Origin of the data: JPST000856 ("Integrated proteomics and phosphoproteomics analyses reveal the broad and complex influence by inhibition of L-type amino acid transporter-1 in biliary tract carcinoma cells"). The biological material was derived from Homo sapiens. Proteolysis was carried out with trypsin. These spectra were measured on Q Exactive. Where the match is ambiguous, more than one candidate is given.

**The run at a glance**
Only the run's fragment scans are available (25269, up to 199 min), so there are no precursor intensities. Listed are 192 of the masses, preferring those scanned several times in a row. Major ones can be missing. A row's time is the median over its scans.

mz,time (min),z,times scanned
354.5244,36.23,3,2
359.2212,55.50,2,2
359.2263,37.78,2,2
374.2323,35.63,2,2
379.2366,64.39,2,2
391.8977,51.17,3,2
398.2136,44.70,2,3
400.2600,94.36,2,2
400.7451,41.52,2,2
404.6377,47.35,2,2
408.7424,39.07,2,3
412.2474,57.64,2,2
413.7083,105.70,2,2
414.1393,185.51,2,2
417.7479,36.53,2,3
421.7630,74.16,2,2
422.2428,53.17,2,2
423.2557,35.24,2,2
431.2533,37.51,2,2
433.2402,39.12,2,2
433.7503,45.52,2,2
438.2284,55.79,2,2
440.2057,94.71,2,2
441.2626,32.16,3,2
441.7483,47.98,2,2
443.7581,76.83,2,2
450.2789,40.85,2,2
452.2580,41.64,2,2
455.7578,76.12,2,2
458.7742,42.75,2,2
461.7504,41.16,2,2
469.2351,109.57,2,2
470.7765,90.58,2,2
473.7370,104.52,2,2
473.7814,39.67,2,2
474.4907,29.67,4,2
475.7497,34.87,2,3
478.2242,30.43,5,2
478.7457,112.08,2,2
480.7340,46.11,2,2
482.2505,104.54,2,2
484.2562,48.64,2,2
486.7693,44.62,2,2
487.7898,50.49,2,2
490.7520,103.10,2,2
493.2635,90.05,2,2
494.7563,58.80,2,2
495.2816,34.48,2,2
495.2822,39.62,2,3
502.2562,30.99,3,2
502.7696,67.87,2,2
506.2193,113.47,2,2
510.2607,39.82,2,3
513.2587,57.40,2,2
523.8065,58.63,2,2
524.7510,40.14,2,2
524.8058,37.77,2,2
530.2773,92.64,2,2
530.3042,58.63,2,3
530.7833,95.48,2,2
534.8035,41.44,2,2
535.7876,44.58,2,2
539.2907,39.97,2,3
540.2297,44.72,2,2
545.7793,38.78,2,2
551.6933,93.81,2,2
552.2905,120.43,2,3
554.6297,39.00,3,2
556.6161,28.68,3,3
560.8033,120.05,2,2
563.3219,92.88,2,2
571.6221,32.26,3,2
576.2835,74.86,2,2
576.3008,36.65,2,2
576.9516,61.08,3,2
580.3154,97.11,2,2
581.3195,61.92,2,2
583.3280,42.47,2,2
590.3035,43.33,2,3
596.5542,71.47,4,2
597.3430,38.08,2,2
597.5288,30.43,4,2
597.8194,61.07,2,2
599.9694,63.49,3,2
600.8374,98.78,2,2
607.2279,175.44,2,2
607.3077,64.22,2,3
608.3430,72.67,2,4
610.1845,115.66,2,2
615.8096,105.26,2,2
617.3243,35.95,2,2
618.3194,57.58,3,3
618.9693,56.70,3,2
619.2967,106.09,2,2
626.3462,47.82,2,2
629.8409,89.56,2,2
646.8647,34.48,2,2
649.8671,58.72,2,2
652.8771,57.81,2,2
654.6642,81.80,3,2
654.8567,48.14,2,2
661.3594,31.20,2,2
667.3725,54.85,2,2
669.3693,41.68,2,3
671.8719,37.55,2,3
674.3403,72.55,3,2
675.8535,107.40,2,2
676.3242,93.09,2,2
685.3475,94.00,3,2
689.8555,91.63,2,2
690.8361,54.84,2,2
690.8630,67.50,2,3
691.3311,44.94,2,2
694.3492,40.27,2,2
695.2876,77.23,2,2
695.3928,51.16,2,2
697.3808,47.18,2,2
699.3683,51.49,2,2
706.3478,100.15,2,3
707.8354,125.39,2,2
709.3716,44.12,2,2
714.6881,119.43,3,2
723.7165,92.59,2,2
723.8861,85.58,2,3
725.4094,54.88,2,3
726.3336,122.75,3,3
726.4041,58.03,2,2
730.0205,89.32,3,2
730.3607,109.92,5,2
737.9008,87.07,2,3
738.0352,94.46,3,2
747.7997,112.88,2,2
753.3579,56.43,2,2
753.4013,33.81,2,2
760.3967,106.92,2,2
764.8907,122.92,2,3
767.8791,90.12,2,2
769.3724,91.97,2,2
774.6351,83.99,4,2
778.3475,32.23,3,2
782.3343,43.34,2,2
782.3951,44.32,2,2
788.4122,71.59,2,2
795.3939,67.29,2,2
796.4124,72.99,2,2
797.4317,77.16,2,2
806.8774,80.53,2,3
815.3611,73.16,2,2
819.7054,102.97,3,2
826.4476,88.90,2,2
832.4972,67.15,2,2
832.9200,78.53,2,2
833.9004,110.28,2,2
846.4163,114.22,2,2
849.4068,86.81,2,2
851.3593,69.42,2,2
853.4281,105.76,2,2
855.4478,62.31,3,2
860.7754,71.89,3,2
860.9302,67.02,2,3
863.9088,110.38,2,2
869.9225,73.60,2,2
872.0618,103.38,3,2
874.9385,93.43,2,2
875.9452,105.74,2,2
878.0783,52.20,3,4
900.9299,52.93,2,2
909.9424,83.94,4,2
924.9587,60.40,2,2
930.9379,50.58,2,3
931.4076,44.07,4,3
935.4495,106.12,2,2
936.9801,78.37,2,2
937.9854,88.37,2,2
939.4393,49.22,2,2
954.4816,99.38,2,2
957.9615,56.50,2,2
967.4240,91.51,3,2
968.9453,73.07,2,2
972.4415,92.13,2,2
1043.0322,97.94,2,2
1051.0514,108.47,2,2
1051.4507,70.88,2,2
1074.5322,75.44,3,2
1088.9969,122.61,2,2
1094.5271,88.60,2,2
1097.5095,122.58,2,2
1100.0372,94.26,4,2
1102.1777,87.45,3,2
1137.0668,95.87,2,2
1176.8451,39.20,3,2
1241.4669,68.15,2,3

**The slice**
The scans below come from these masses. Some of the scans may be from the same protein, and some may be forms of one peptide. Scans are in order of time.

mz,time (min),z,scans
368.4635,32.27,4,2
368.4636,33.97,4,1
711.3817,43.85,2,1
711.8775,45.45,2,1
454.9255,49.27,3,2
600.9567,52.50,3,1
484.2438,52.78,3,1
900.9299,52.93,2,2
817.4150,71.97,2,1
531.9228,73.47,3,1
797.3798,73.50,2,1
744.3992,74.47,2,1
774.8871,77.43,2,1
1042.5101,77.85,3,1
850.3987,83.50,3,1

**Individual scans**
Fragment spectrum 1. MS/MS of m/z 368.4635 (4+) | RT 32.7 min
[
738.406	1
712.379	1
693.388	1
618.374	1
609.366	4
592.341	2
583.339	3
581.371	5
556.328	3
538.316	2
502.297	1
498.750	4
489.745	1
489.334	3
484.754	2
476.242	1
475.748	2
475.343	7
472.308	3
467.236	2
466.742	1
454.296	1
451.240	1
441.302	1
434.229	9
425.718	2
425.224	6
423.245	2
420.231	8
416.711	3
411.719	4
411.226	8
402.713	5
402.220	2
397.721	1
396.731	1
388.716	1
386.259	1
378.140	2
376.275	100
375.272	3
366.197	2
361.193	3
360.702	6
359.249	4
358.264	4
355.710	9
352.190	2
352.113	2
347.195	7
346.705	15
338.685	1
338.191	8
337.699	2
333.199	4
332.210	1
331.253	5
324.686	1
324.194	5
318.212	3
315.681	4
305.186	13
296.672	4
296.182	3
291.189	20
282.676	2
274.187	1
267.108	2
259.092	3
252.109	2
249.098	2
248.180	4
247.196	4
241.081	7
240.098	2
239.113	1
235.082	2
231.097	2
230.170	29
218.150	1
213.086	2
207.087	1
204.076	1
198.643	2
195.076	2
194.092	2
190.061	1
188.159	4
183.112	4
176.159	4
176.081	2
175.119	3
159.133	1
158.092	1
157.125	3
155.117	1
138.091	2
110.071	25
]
Top candidate: (tmt)-KNHEEEVK(tmt), probability 0.45 or K(tmt)NHEEEVK(tmt), probability 0.40
Same sequence; the site is what is uncertain.
From: Keratin, type I cytoskeletal 18 (KRT18, P05783) (or a close relative)
Labelled peaks, taking the likeliest candidate: y1 376.275, y2 475.343, b1 358.264, b2 472.308, b3 609.366, b3^2 305.186, b4 738.406, b5^2 434.229, b6^2 498.750, y1-17 359.249, b2-18 454.296, b3-17 592.341, b3-18^2 296.182, b3-17^2 296.672, b4-18^2 360.702, b4-17^2 361.193, b5-18^2 425.224, b5-17^2 425.718, b6-18^2 489.745, a3 581.371, int EE-28 231.097, int HE-28 239.113, int EE-18 241.081, int HE-18 249.098, int NH 252.109, int EE 259.092, int HE 267.108, immonium H 110.071, whole tag 230.170

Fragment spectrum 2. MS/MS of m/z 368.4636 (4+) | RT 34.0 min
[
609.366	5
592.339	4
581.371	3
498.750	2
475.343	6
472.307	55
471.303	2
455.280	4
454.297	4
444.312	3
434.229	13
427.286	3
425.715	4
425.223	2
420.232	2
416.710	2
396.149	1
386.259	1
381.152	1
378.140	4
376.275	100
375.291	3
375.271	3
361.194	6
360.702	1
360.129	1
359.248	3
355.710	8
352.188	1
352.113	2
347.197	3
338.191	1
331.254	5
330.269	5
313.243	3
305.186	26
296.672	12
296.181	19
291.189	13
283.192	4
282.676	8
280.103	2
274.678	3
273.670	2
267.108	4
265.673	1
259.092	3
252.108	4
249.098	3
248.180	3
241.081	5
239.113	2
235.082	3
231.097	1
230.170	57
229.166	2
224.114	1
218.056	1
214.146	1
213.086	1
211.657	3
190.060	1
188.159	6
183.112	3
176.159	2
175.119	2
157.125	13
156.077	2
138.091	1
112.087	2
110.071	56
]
Top candidate: K(tmt)NHEEEVK(tmt), probability 0.55 or (tmt)-KNHEEEVK(tmt), probability 0.20
Same sequence; the site is what is uncertain.
From: Keratin, type I cytoskeletal 18 (KRT18, P05783) (or a close relative), if the peptide is right
Labelled peaks, taking the likeliest candidate: y1 376.275, y2 475.343, b2 472.307, b3 609.366, b3^2 305.186, b5^2 434.229, b6^2 498.750, y1-17 359.248, b2-18 454.297, b2-17 455.280, b3-17 592.339, b3-18^2 296.181, b3-17^2 296.672, b4-18^2 360.702, b4-17^2 361.194, b5-18^2 425.223, b5-17^2 425.715, a1 330.269, a2 444.312, a3 581.371, int NH-28 224.114, int EE-28 231.097, int HE-28 239.113, int EE-18 241.081, int HE-18 249.098, int NH 252.108, int EE 259.092, int HE 267.108, int HEE-18 378.140, int NHE 381.152, int HEE 396.149, immonium H 110.071, whole tag 230.170

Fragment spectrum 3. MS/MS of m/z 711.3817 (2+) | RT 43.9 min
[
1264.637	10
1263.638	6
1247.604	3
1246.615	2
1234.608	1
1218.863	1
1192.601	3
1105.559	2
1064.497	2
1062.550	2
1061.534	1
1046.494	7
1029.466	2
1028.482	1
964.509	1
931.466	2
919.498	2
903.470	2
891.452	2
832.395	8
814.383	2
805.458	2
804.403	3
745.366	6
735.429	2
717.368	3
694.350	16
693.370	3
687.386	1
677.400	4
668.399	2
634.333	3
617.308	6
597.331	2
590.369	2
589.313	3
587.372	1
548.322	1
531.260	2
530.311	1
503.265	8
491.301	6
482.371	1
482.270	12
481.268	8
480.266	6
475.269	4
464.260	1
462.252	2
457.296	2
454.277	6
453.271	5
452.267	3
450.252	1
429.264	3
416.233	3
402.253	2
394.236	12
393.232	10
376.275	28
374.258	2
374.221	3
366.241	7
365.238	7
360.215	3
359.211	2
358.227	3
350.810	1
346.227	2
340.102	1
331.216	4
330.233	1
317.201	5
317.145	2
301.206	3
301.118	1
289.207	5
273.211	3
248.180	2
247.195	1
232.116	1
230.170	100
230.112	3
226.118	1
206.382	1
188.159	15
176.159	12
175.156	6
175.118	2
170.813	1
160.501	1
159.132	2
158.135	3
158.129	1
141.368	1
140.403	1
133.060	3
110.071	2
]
Top candidate: (tmt)-SGENQSVDK(tmt), probability 0.90
From: FMR1-interacting protein NUFIP2 (NUFIP2, Q7Z417)
Labelled peaks: y1 376.275, y2 491.301, y3 590.369, y4 677.400, y5 805.458, y6 919.498, y8 1105.559, b1 317.201, b2 374.221, b3 503.265, b4 617.308, b5 745.366, b6 832.395, b7 931.466, b8 1046.494, b6-18 814.383, b8-18 1028.482, b8-17 1029.466, a1 289.207, a2 346.227, a3 475.269, a4 589.313, a5 717.368, a6 804.403, a7 903.470, whole tag 230.170

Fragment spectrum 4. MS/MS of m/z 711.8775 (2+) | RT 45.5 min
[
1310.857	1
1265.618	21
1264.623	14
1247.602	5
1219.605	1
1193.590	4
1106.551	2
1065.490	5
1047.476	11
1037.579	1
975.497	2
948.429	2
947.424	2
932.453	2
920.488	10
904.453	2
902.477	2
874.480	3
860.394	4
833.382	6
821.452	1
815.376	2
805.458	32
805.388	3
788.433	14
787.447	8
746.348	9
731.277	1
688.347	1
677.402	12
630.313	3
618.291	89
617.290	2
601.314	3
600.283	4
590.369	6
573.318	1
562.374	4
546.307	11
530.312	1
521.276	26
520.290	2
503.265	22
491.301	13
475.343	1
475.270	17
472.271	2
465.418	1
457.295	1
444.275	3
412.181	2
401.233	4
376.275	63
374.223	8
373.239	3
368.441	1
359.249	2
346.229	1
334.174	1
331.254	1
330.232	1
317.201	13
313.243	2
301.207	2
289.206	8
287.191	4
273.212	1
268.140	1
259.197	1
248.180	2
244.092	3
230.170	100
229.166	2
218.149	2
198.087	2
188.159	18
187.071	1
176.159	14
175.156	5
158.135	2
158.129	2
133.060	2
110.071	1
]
Relative to scan 3, the neutral mass is about 0.99 Da heavier. Shared peaks include that scan's b1, b2, b3, y1, y2, y3, y4 and y5. Moved by the same mass: that scan's b4 to 618.291, b5 to 746.348, b6 to 833.382, b7 to 932.453, b8 to 1047.476.
Top candidate: (tmt)-SGEN(deam)QSVDK(tmt), probability 0.99
From: FMR1-interacting protein NUFIP2 (NUFIP2, Q7Z417)
Labelled peaks: y1 376.275, y2 491.301, y3 590.369, y4 677.402, y5 805.458, y6 920.488, y8 1106.551, b1 317.201, b2 374.223, b3 503.265, b4 618.291, b5 746.348, b6 833.382, b7 932.453, b8 1047.476, y1-17 359.249, y5-18 787.447, y5-17 788.433, y6-18 902.477, b4-18 600.283, b6-18 815.376, a1 289.206, a2 346.229, a3 475.270, a6 805.388, a7 904.453, int GE 187.071, int N(deam)Q 244.092, whole tag 230.170

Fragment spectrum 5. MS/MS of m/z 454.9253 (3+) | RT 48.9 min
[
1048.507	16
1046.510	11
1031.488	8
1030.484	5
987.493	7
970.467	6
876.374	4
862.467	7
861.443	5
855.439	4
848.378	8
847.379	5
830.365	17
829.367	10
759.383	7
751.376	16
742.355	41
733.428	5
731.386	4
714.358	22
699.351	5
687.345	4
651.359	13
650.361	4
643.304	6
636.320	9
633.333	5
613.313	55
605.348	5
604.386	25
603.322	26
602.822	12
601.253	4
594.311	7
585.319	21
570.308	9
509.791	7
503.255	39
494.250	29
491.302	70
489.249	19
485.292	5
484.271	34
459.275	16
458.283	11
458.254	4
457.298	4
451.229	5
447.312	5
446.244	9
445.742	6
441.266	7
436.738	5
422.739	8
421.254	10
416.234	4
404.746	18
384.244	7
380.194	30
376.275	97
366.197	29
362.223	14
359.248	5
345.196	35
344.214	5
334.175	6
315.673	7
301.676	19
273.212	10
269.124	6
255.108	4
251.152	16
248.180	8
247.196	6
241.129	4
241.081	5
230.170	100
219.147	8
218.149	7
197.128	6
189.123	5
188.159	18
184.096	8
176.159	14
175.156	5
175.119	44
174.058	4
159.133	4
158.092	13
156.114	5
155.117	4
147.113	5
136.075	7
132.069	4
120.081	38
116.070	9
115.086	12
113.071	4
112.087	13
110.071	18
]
Top candidate: (tmt)-N(deam)REELDK(tmt), probability 0.99
From: Keratin, type I cytoskeletal 18 (KRT18, P05783) (or a close relative)
Labelled peaks: y1 376.275, y2 491.302, y3 604.386, y4 733.428, y5 862.467, y6^2 509.791, b1 345.196, b2^2 251.152, b3^2 315.673, b4 759.383, b4^2 380.194, b5^2 436.738, b6 987.493, b6^2 494.250, y1-17 359.248, b2-17 484.271, b3-17 613.313, b4-17 742.355, b5-17 855.439, b6-17 970.467, a4 731.386, immonium R-17 112.087, whole tag 230.170

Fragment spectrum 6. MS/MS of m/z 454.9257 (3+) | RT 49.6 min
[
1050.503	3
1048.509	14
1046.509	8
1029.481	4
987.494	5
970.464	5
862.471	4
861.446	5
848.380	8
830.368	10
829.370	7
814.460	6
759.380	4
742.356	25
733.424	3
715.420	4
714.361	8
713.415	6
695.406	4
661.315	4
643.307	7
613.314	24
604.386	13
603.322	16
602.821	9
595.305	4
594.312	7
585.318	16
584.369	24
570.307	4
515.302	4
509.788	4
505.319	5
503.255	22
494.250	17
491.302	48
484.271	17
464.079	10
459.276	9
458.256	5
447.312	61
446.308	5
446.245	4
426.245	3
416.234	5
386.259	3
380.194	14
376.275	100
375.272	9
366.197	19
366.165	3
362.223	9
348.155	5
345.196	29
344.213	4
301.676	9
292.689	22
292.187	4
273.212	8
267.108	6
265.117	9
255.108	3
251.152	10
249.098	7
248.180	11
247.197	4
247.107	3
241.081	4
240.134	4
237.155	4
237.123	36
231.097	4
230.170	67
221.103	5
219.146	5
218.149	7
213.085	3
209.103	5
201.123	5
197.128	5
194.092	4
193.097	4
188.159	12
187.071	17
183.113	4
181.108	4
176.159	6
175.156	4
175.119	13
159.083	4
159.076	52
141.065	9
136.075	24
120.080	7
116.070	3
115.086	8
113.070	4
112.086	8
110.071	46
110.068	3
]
Same precursor as scan 5. Shared peaks include scan 5's b6, b6^2, y1, y2, y3, y4, y5 and y6^2.
Top candidate: (tmt)-N(deam)REELDK(tmt), probability 0.99
From: Keratin, type I cytoskeletal 18 (KRT18, P05783) (or a close relative)
Labelled peaks: y1 376.275, y2 491.302, y3 604.386, y4 733.424, y5 862.471, y6^2 509.788, b1 345.196, b2^2 251.152, b4 759.380, b4^2 380.194, b6 987.494, b6^2 494.250, y4-18 715.420, b2-17 484.271, b3-17 613.314, b4-17 742.356, b6-17 970.464, immonium R-17 112.086, whole tag 230.170

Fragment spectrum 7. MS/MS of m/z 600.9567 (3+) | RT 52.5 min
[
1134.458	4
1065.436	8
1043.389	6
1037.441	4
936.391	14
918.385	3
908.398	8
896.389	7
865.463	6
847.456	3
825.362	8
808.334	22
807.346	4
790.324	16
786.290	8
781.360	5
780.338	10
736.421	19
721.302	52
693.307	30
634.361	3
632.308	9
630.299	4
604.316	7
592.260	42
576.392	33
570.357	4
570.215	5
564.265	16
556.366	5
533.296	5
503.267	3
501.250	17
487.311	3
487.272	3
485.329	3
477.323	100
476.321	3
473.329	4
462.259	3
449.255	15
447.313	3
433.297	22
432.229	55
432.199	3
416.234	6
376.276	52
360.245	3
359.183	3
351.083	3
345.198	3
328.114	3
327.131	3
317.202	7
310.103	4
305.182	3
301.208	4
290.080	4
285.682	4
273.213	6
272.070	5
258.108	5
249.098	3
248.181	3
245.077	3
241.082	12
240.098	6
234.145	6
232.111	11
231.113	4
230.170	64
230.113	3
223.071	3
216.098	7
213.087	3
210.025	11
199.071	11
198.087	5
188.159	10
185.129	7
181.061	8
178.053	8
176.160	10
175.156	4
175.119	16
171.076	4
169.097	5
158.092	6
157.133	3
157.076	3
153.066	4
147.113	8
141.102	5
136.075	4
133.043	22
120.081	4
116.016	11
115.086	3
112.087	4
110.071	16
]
Top candidate: (tmt)-SDC(cam)ESQEC(cam)VTK(tmt), probability 0.99
From: LanC-like protein 2 (LANCL2, Q9NS86)
Labelled peaks: y1 376.276, y2 477.323, y3 576.392, y4 736.421, y5 865.463, b1 317.202, b2 432.229, b3 592.260, b4 721.302, b5 808.334, b6 936.391, b7 1065.436, y5-18 847.456, b5-18 790.324, b6-18 918.385, a3 564.265, a4 693.307, a5 780.338, a6 908.398, a7 1037.441, int SQ-18 198.087, int SQ 216.098, int QE-28 230.113, int QE-18 240.098, int QE 258.108, int C(cam)E-18 272.070, int C(cam)E 290.080, immonium C(cam) 133.043, whole tag 230.170

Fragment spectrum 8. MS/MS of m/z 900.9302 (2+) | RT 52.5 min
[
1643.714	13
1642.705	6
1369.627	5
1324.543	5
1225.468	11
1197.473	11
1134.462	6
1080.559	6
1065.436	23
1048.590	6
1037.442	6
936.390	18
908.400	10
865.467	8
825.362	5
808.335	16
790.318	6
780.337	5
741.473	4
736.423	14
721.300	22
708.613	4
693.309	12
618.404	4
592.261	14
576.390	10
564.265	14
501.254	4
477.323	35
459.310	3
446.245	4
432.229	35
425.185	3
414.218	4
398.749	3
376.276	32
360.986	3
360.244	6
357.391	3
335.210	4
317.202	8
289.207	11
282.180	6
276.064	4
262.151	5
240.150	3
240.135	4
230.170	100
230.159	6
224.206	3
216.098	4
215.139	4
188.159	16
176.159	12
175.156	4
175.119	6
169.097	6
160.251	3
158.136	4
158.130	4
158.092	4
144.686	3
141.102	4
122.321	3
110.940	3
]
The same neutral mass as scan 7, at another charge and at about the same time. Shared peaks include that scan's b5, b6, b7, y1, y2, y3, y4 and y5.
Top candidate: (tmt)-SDC(cam)ESQEC(cam)VTK(tmt), probability 0.99
From: LanC-like protein 2 (LANCL2, Q9NS86)
Labelled peaks: y1 376.276, y2 477.323, y3 576.390, y4 736.423, y5 865.467, y7 1080.559, y9 1369.627, b1 317.202, b2 432.229, b3 592.261, b4 721.300, b5 808.335, b6 936.390, b7 1065.436, b8 1225.468, b9 1324.543, y2-18 459.310, b2-18 414.218, b5-18 790.318, a1 289.207, a3 564.265, a4 693.309, a5 780.337, a6 908.400, a7 1037.442, a8 1197.473, int SQ 216.098, int DC(cam) 276.064, whole tag 230.170

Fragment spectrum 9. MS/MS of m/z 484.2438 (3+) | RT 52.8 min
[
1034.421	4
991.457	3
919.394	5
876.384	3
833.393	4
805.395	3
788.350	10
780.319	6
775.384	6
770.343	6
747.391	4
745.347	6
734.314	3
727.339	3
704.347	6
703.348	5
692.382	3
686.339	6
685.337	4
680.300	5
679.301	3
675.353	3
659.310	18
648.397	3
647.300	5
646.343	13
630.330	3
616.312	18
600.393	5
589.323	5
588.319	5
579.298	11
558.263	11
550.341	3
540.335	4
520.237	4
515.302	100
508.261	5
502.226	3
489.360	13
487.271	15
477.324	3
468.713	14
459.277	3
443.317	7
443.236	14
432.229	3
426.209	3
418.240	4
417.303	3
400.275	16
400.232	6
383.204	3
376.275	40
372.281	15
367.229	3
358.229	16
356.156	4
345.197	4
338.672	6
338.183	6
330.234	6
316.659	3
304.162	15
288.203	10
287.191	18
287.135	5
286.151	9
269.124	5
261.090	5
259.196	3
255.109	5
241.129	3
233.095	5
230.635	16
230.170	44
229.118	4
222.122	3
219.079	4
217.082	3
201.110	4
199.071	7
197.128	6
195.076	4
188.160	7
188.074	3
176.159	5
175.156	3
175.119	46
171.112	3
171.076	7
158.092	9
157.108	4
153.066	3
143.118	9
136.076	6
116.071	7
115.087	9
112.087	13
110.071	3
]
Top candidate: (tmt)-GLDMETDRER, probability 0.99
From: Helicase MOV-10 (MOV10, Q9HCE1)
Labelled peaks: y1 175.119, y2 304.162, y3^2 230.635, y5^2 338.672, y7^2 468.713, b1 287.191, b2 400.275, b3 515.302, b4 646.343, b5 775.384, b7 991.457, y1-18 157.108, y1-17 158.092, y2-18 286.151, y2-17 287.135, y3-17 443.236, y3-17^2 222.122, y4-17 558.263, y5-17 659.310, y6-17 788.350, y7-17 919.394, y8-17 1034.421, a1 259.196, a2 372.281, a5 747.391, int TD-18 199.071, int TD 217.082, int LD 229.118, int ME-28 233.095, int ME 261.090, int ETDR 502.226, immonium R-17 112.087, whole tag 230.170

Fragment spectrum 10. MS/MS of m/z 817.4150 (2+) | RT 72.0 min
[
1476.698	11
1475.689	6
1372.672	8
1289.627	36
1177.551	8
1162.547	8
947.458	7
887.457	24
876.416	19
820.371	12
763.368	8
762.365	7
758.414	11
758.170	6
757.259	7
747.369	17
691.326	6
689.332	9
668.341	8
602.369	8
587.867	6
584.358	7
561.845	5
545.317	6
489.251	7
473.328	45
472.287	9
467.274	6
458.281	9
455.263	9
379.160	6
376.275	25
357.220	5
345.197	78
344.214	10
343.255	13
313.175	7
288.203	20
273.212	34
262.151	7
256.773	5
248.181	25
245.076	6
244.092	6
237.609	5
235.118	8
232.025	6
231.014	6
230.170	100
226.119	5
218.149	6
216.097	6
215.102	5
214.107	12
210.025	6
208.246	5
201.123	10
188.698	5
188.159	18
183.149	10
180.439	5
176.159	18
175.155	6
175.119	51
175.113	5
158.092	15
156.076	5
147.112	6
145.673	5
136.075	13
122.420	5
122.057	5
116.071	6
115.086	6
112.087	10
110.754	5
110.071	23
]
Top candidate: (tmt)-N(deam)LSSDEATNPISR, probability 0.99
From: FMR1-interacting protein NUFIP2 (NUFIP2, Q7Z417)
Labelled peaks: y1 175.119, y2 262.151, y4 472.287, y7 758.414, y8 887.457, y12 1289.627, b1 345.197, b2 458.281, b3 545.317, b5 747.369, b6 876.416, b7 947.458, b9 1162.547, b11 1372.672, y1-17 158.092, y3-18 357.220, y4-17 455.263, immonium R-17 112.087, whole tag 230.170

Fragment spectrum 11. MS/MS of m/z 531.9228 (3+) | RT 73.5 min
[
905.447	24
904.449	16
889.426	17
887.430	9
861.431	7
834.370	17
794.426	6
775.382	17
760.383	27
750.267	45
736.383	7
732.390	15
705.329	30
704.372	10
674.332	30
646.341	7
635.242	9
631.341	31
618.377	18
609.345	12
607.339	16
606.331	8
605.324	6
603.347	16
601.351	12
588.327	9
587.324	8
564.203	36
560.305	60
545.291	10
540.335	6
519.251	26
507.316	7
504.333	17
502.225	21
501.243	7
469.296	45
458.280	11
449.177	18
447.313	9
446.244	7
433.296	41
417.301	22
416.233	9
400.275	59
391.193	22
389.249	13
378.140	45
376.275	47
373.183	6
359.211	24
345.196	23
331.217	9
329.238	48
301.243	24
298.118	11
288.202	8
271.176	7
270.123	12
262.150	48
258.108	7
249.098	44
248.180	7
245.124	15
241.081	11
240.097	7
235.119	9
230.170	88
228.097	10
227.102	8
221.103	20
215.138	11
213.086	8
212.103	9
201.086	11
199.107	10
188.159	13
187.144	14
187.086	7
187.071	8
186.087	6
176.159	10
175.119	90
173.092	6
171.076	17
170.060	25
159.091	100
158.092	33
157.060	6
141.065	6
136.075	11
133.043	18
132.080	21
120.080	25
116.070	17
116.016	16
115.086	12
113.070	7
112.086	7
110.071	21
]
Top candidate: (tmt)-VAC(cam)AEEWQESR, probability 0.99
From: TIP41-like protein (TIPRL, O75663)
Labelled peaks: y1 175.119, y2 262.150, y3 391.193, y4 519.251, y5 705.329, y6 834.370, b1 329.238, b2 400.275, b3 560.305, b4 631.341, b5 760.383, b6 889.426, y1-17 158.092, y2-17 245.124, y3-18 373.183, y4-18 501.243, y4-17 502.225, a1 301.243, a4 603.347, a5 732.390, a6 861.431, immonium R-17 112.086, immonium C(cam) 133.043, immonium W 159.091, whole tag 230.170

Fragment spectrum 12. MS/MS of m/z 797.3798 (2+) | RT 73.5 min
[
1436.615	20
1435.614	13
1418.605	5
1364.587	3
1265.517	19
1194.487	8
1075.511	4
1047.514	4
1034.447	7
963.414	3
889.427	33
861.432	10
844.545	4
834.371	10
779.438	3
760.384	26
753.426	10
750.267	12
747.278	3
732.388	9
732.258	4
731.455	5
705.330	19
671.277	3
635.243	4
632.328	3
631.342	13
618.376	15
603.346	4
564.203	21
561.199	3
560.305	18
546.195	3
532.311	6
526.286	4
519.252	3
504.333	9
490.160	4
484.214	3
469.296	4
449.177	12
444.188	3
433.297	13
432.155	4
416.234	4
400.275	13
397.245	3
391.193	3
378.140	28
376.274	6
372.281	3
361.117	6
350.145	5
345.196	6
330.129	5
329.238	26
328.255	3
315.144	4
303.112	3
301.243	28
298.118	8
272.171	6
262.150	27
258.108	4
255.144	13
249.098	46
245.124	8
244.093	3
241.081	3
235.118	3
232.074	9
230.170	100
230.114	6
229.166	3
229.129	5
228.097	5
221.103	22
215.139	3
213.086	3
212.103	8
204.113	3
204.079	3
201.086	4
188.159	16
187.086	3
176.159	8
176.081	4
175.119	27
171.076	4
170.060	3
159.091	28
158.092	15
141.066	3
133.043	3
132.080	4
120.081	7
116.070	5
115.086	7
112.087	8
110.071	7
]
The same neutral mass as scan 11, at another charge and at about the same time. Shared peaks include that scan's b5, b6, y1, y2, y3, y4, y5 and y6.
Top candidate: (tmt)-VAC(cam)AEEWQESR, probability 0.99
From: TIP41-like protein (TIPRL, O75663)
Labelled peaks: y1 175.119, y2 262.150, y3 391.193, y4 519.252, y5 705.330, y6 834.371, y7 963.414, y8 1034.447, y9 1194.487, y10 1265.517, b1 329.238, b2 400.275, b3 560.305, b4 631.342, b5 760.384, b6 889.427, b7 1075.511, y1-17 158.092, y2-17 245.124, a1 301.243, a2 372.281, a3 532.311, a4 603.346, a5 732.388, a6 861.432, a7 1047.514, int AC(cam)A 303.112, int AEE 330.129, int C(cam)AE 361.117, int AC(cam)AE 432.155, int EWQ 444.188, int C(cam)AEE 490.160, immonium R-17 112.087, immonium C(cam) 133.043, immonium W 159.091, whole tag 230.170

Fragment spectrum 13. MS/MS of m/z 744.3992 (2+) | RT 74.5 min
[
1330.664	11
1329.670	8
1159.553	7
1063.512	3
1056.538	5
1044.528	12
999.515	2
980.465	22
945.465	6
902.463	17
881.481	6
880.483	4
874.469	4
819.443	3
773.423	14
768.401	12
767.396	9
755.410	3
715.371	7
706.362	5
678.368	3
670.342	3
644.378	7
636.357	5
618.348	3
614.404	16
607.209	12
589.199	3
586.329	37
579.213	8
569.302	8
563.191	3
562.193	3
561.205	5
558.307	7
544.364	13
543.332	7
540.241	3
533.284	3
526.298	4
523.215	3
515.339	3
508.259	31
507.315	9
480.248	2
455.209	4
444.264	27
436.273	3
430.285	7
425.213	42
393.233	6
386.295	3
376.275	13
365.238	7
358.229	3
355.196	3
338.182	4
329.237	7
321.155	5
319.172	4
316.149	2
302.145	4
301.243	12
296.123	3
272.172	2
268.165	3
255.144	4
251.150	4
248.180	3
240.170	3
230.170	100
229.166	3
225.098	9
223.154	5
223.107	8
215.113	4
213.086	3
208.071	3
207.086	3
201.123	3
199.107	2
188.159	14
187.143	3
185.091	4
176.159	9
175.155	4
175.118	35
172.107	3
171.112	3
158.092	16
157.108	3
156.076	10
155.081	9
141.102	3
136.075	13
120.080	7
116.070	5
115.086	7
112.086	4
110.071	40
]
Top candidate: (tmt)-VDVTEQ(deam)PGLSGR, probability 0.99
From: Thioredoxin-related transmembrane protein 1 (TMX1, Q9H3N1)
Labelled peaks: y1 175.118, y3 319.172, y6 586.329, y7 715.371, y9 945.465, y10 1044.528, y11 1159.553, b1 329.237, b2 444.264, b3 543.332, b4 644.378, b5 773.423, b6 902.463, b7 999.515, b8 1056.538, y1-18 157.108, y1-17 158.092, y2-17 215.113, y3-17 302.145, y6-17 569.302, b5-18 755.410, a1 301.243, a3 515.339, a6 874.469, int PGL 268.165, int DVT 316.149, int PGLS 355.196, immonium R-17 112.086, whole tag 230.170

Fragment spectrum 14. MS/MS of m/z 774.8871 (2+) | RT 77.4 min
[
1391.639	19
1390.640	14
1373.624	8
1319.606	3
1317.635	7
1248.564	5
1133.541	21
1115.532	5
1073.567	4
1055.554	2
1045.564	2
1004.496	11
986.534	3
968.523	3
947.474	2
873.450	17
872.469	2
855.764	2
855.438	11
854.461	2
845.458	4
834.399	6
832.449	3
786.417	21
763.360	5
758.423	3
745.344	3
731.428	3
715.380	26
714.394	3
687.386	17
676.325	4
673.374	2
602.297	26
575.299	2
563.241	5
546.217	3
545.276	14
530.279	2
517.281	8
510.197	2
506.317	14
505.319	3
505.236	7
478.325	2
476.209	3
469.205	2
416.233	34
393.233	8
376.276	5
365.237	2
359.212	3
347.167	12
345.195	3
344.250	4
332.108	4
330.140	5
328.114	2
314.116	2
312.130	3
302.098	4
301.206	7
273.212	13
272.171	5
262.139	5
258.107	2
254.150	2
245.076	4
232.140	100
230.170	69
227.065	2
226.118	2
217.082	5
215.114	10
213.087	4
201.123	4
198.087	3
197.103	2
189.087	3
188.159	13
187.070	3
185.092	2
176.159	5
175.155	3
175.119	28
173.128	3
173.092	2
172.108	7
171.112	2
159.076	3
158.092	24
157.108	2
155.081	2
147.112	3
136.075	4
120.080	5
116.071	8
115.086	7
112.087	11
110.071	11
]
Top candidate: (tmt)-ADEGLASLSEDGR, probability 0.99
From: Gamma-secretase subunit APH-1A (APH1A, Q96BI3)
Labelled peaks: y1 175.119, y2 232.140, y3 347.167, y4 476.209, y5 563.241, y6 676.325, y7 763.360, y8 834.399, y9 947.474, y10 1004.496, y11 1133.541, y12 1248.564, b1 301.206, b2 416.233, b3 545.276, b4 602.297, b5 715.380, b6 786.417, b7 873.450, b8 986.534, b9 1073.567, b11 1317.635, y1-18 157.108, y1-17 158.092, y2-17 215.114, y3-17 330.140, y5-17 546.217, y7-18 745.344, y11-18 1115.532, b7-18 855.438, b8-18 968.523, b9-18 1055.554, a1 273.212, a3 517.281, a5 687.386, a6 758.423, a7 845.458, a9 1045.564, int AS 159.076, int GL 171.112, int SL-28 173.128, int EG 187.070, int SE-28 189.087, int SL 201.123, int SE 217.082, int DE-18 227.065, int DE 245.076, int DEG 302.098, int SED 332.108, immonium R-17 112.087, whole tag 230.170

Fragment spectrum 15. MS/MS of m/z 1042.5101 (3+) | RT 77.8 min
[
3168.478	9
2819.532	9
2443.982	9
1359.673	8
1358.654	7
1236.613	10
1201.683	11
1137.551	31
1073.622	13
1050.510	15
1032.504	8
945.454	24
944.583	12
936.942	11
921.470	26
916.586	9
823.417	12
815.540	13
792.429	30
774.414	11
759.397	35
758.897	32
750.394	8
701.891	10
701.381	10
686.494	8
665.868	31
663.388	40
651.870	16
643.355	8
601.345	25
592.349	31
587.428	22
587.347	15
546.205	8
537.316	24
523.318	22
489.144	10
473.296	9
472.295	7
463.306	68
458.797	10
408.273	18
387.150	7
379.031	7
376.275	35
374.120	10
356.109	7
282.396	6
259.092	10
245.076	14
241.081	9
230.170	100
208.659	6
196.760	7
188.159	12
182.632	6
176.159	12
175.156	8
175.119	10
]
Top candidate: (tmt)-K(tmt)VEEEQEADEEDVSEEEAESK(tmt), probability 0.99
From: Thioredoxin-related transmembrane protein 1 (TMX1, Q9H3N1)
Labelled peaks: y1 376.275, y2 463.306, y3 592.349, y4 663.388, y5 792.429, y6 921.470, y7 1050.510, y8 1137.551, y9 1236.613, b1 587.428, b2 686.494, b3 815.540, b3^2 408.273, b4 944.583, b5 1073.622, b5^2 537.316, b6 1201.683, b6^2 601.345, b7^2 665.868, b8^2 701.381, b9^2 758.897, b10^2 823.417, b12^2 945.454, y5-18 774.414, y7-18 1032.504, b12-17^2 936.942, a4 916.586, int EE-18 241.081, int DE 245.076, int EE 259.092, int DEE-18 356.109, int DEE 374.120, int EEQ 387.150, int DEED 489.144, whole tag 230.170, b9^2 iso1 759.397

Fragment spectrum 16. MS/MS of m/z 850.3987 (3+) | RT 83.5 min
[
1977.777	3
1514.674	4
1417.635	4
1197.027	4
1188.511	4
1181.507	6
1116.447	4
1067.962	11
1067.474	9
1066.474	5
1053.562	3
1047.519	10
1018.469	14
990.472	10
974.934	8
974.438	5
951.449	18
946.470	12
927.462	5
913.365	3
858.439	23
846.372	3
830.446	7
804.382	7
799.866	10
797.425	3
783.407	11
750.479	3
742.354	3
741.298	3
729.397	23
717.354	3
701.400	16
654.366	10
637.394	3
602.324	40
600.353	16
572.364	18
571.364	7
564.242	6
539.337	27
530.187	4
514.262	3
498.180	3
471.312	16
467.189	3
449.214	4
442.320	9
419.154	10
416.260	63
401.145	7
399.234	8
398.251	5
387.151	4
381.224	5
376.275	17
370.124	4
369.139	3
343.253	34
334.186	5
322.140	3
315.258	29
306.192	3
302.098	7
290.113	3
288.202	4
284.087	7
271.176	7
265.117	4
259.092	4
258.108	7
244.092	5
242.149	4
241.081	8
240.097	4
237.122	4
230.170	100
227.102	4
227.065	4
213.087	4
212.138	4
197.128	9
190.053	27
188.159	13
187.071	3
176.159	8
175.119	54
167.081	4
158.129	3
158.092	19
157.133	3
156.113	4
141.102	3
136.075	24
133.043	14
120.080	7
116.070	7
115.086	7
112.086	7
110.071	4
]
Top candidate: (tmt)-IQEEEC(cam)PPRDDFSDADQLR, probability 0.99
From: NEDD4 family-interacting protein 2 (NDFIP2, Q9NV92)
Labelled peaks: y1 175.119, y2 288.202, y3 416.260, y5 602.324, y6 717.354, y7 804.382, y8 951.449, y9 1066.474, y10 1181.507, y14^2 846.372, b1 343.253, b2 471.312, b3 600.353, b4 729.397, b5 858.439, b6 1018.469, b10^2 742.354, b11^2 799.866, b14^2 974.438, y1-17 158.092, y2-17 271.176, y3-18 398.251, y3-17 399.234, y4-17 514.262, y12-17 1417.635, y13-17 1514.674, a1 315.258, a3 572.364, a4 701.400, a5 830.446, a6 990.472, int DA 187.071, int QE-18 240.097, int EE-18 241.081, int QL 242.149, int DQ 244.092, int QE 258.108, int EE 259.092, int DAD 302.098, int QEE-18 369.139, int QEE 387.151, immonium R-17 112.086, immonium F 120.080, immonium C(cam) 133.043, whole tag 230.170, b14^2 iso1 974.934

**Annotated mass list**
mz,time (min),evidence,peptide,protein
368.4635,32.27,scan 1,(tmt)-KNHEEEVK(tmt) (site uncertain),KRT18 (or a close relative)
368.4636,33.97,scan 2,K(tmt)NHEEEVK(tmt) (uncertain),"KRT18 (or a close relative), if the peptide is right"
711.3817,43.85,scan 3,(tmt)-SGENQSVDK(tmt),NUFIP2
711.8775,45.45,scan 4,(tmt)-SGEN(deam)QSVDK(tmt),NUFIP2
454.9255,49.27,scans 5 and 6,(tmt)-N(deam)REELDK(tmt),KRT18 (or a close relative)
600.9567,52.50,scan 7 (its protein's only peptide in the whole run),(tmt)-SDC(cam)ESQEC(cam)VTK(tmt),LANCL2 (rests on one peptide)
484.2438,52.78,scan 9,(tmt)-GLDMETDRER,MOV10
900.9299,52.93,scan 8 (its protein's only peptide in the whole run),(tmt)-SDC(cam)ESQEC(cam)VTK(tmt),LANCL2 (rests on one peptide)
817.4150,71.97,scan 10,(tmt)-N(deam)LSSDEATNPISR,NUFIP2
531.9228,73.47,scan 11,(tmt)-VAC(cam)AEEWQESR,TIPRL
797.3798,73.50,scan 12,(tmt)-VAC(cam)AEEWQESR,TIPRL
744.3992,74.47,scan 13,(tmt)-VDVTEQ(deam)PGLSGR,TMX1
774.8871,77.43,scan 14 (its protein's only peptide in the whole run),(tmt)-ADEGLASLSEDGR,APH1A (rests on one peptide)
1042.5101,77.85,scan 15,(tmt)-K(tmt)VEEEQEADEEDVSEEEAESK(tmt),TMX1
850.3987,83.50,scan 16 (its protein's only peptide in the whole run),(tmt)-IQEEEC(cam)PPRDDFSDADQLR,NDFIP2 (rests on one peptide)

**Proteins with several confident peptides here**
- Scans 1, 5 and 6: 2 peptides of Keratin, type I cytoskeletal 18 (KRT18, P05783). These scans cover residues 215-222 and 263-269 of its 430 residues. 1 of the peptides could also come from a close relative. Scan 2 may belong here too.
- Scans 3, 4 and 10: 2 peptides of FMR1-interacting protein NUFIP2 (NUFIP2, Q7Z417). These scans cover residues 110-122 and 172-180 of its 695 residues.
- Scans 13 and 15: 2 peptides of Thioredoxin-related transmembrane protein 1 (TMX1, Q9H3N1). These scans cover residues 83-94 and 234-254 of its 280 residues.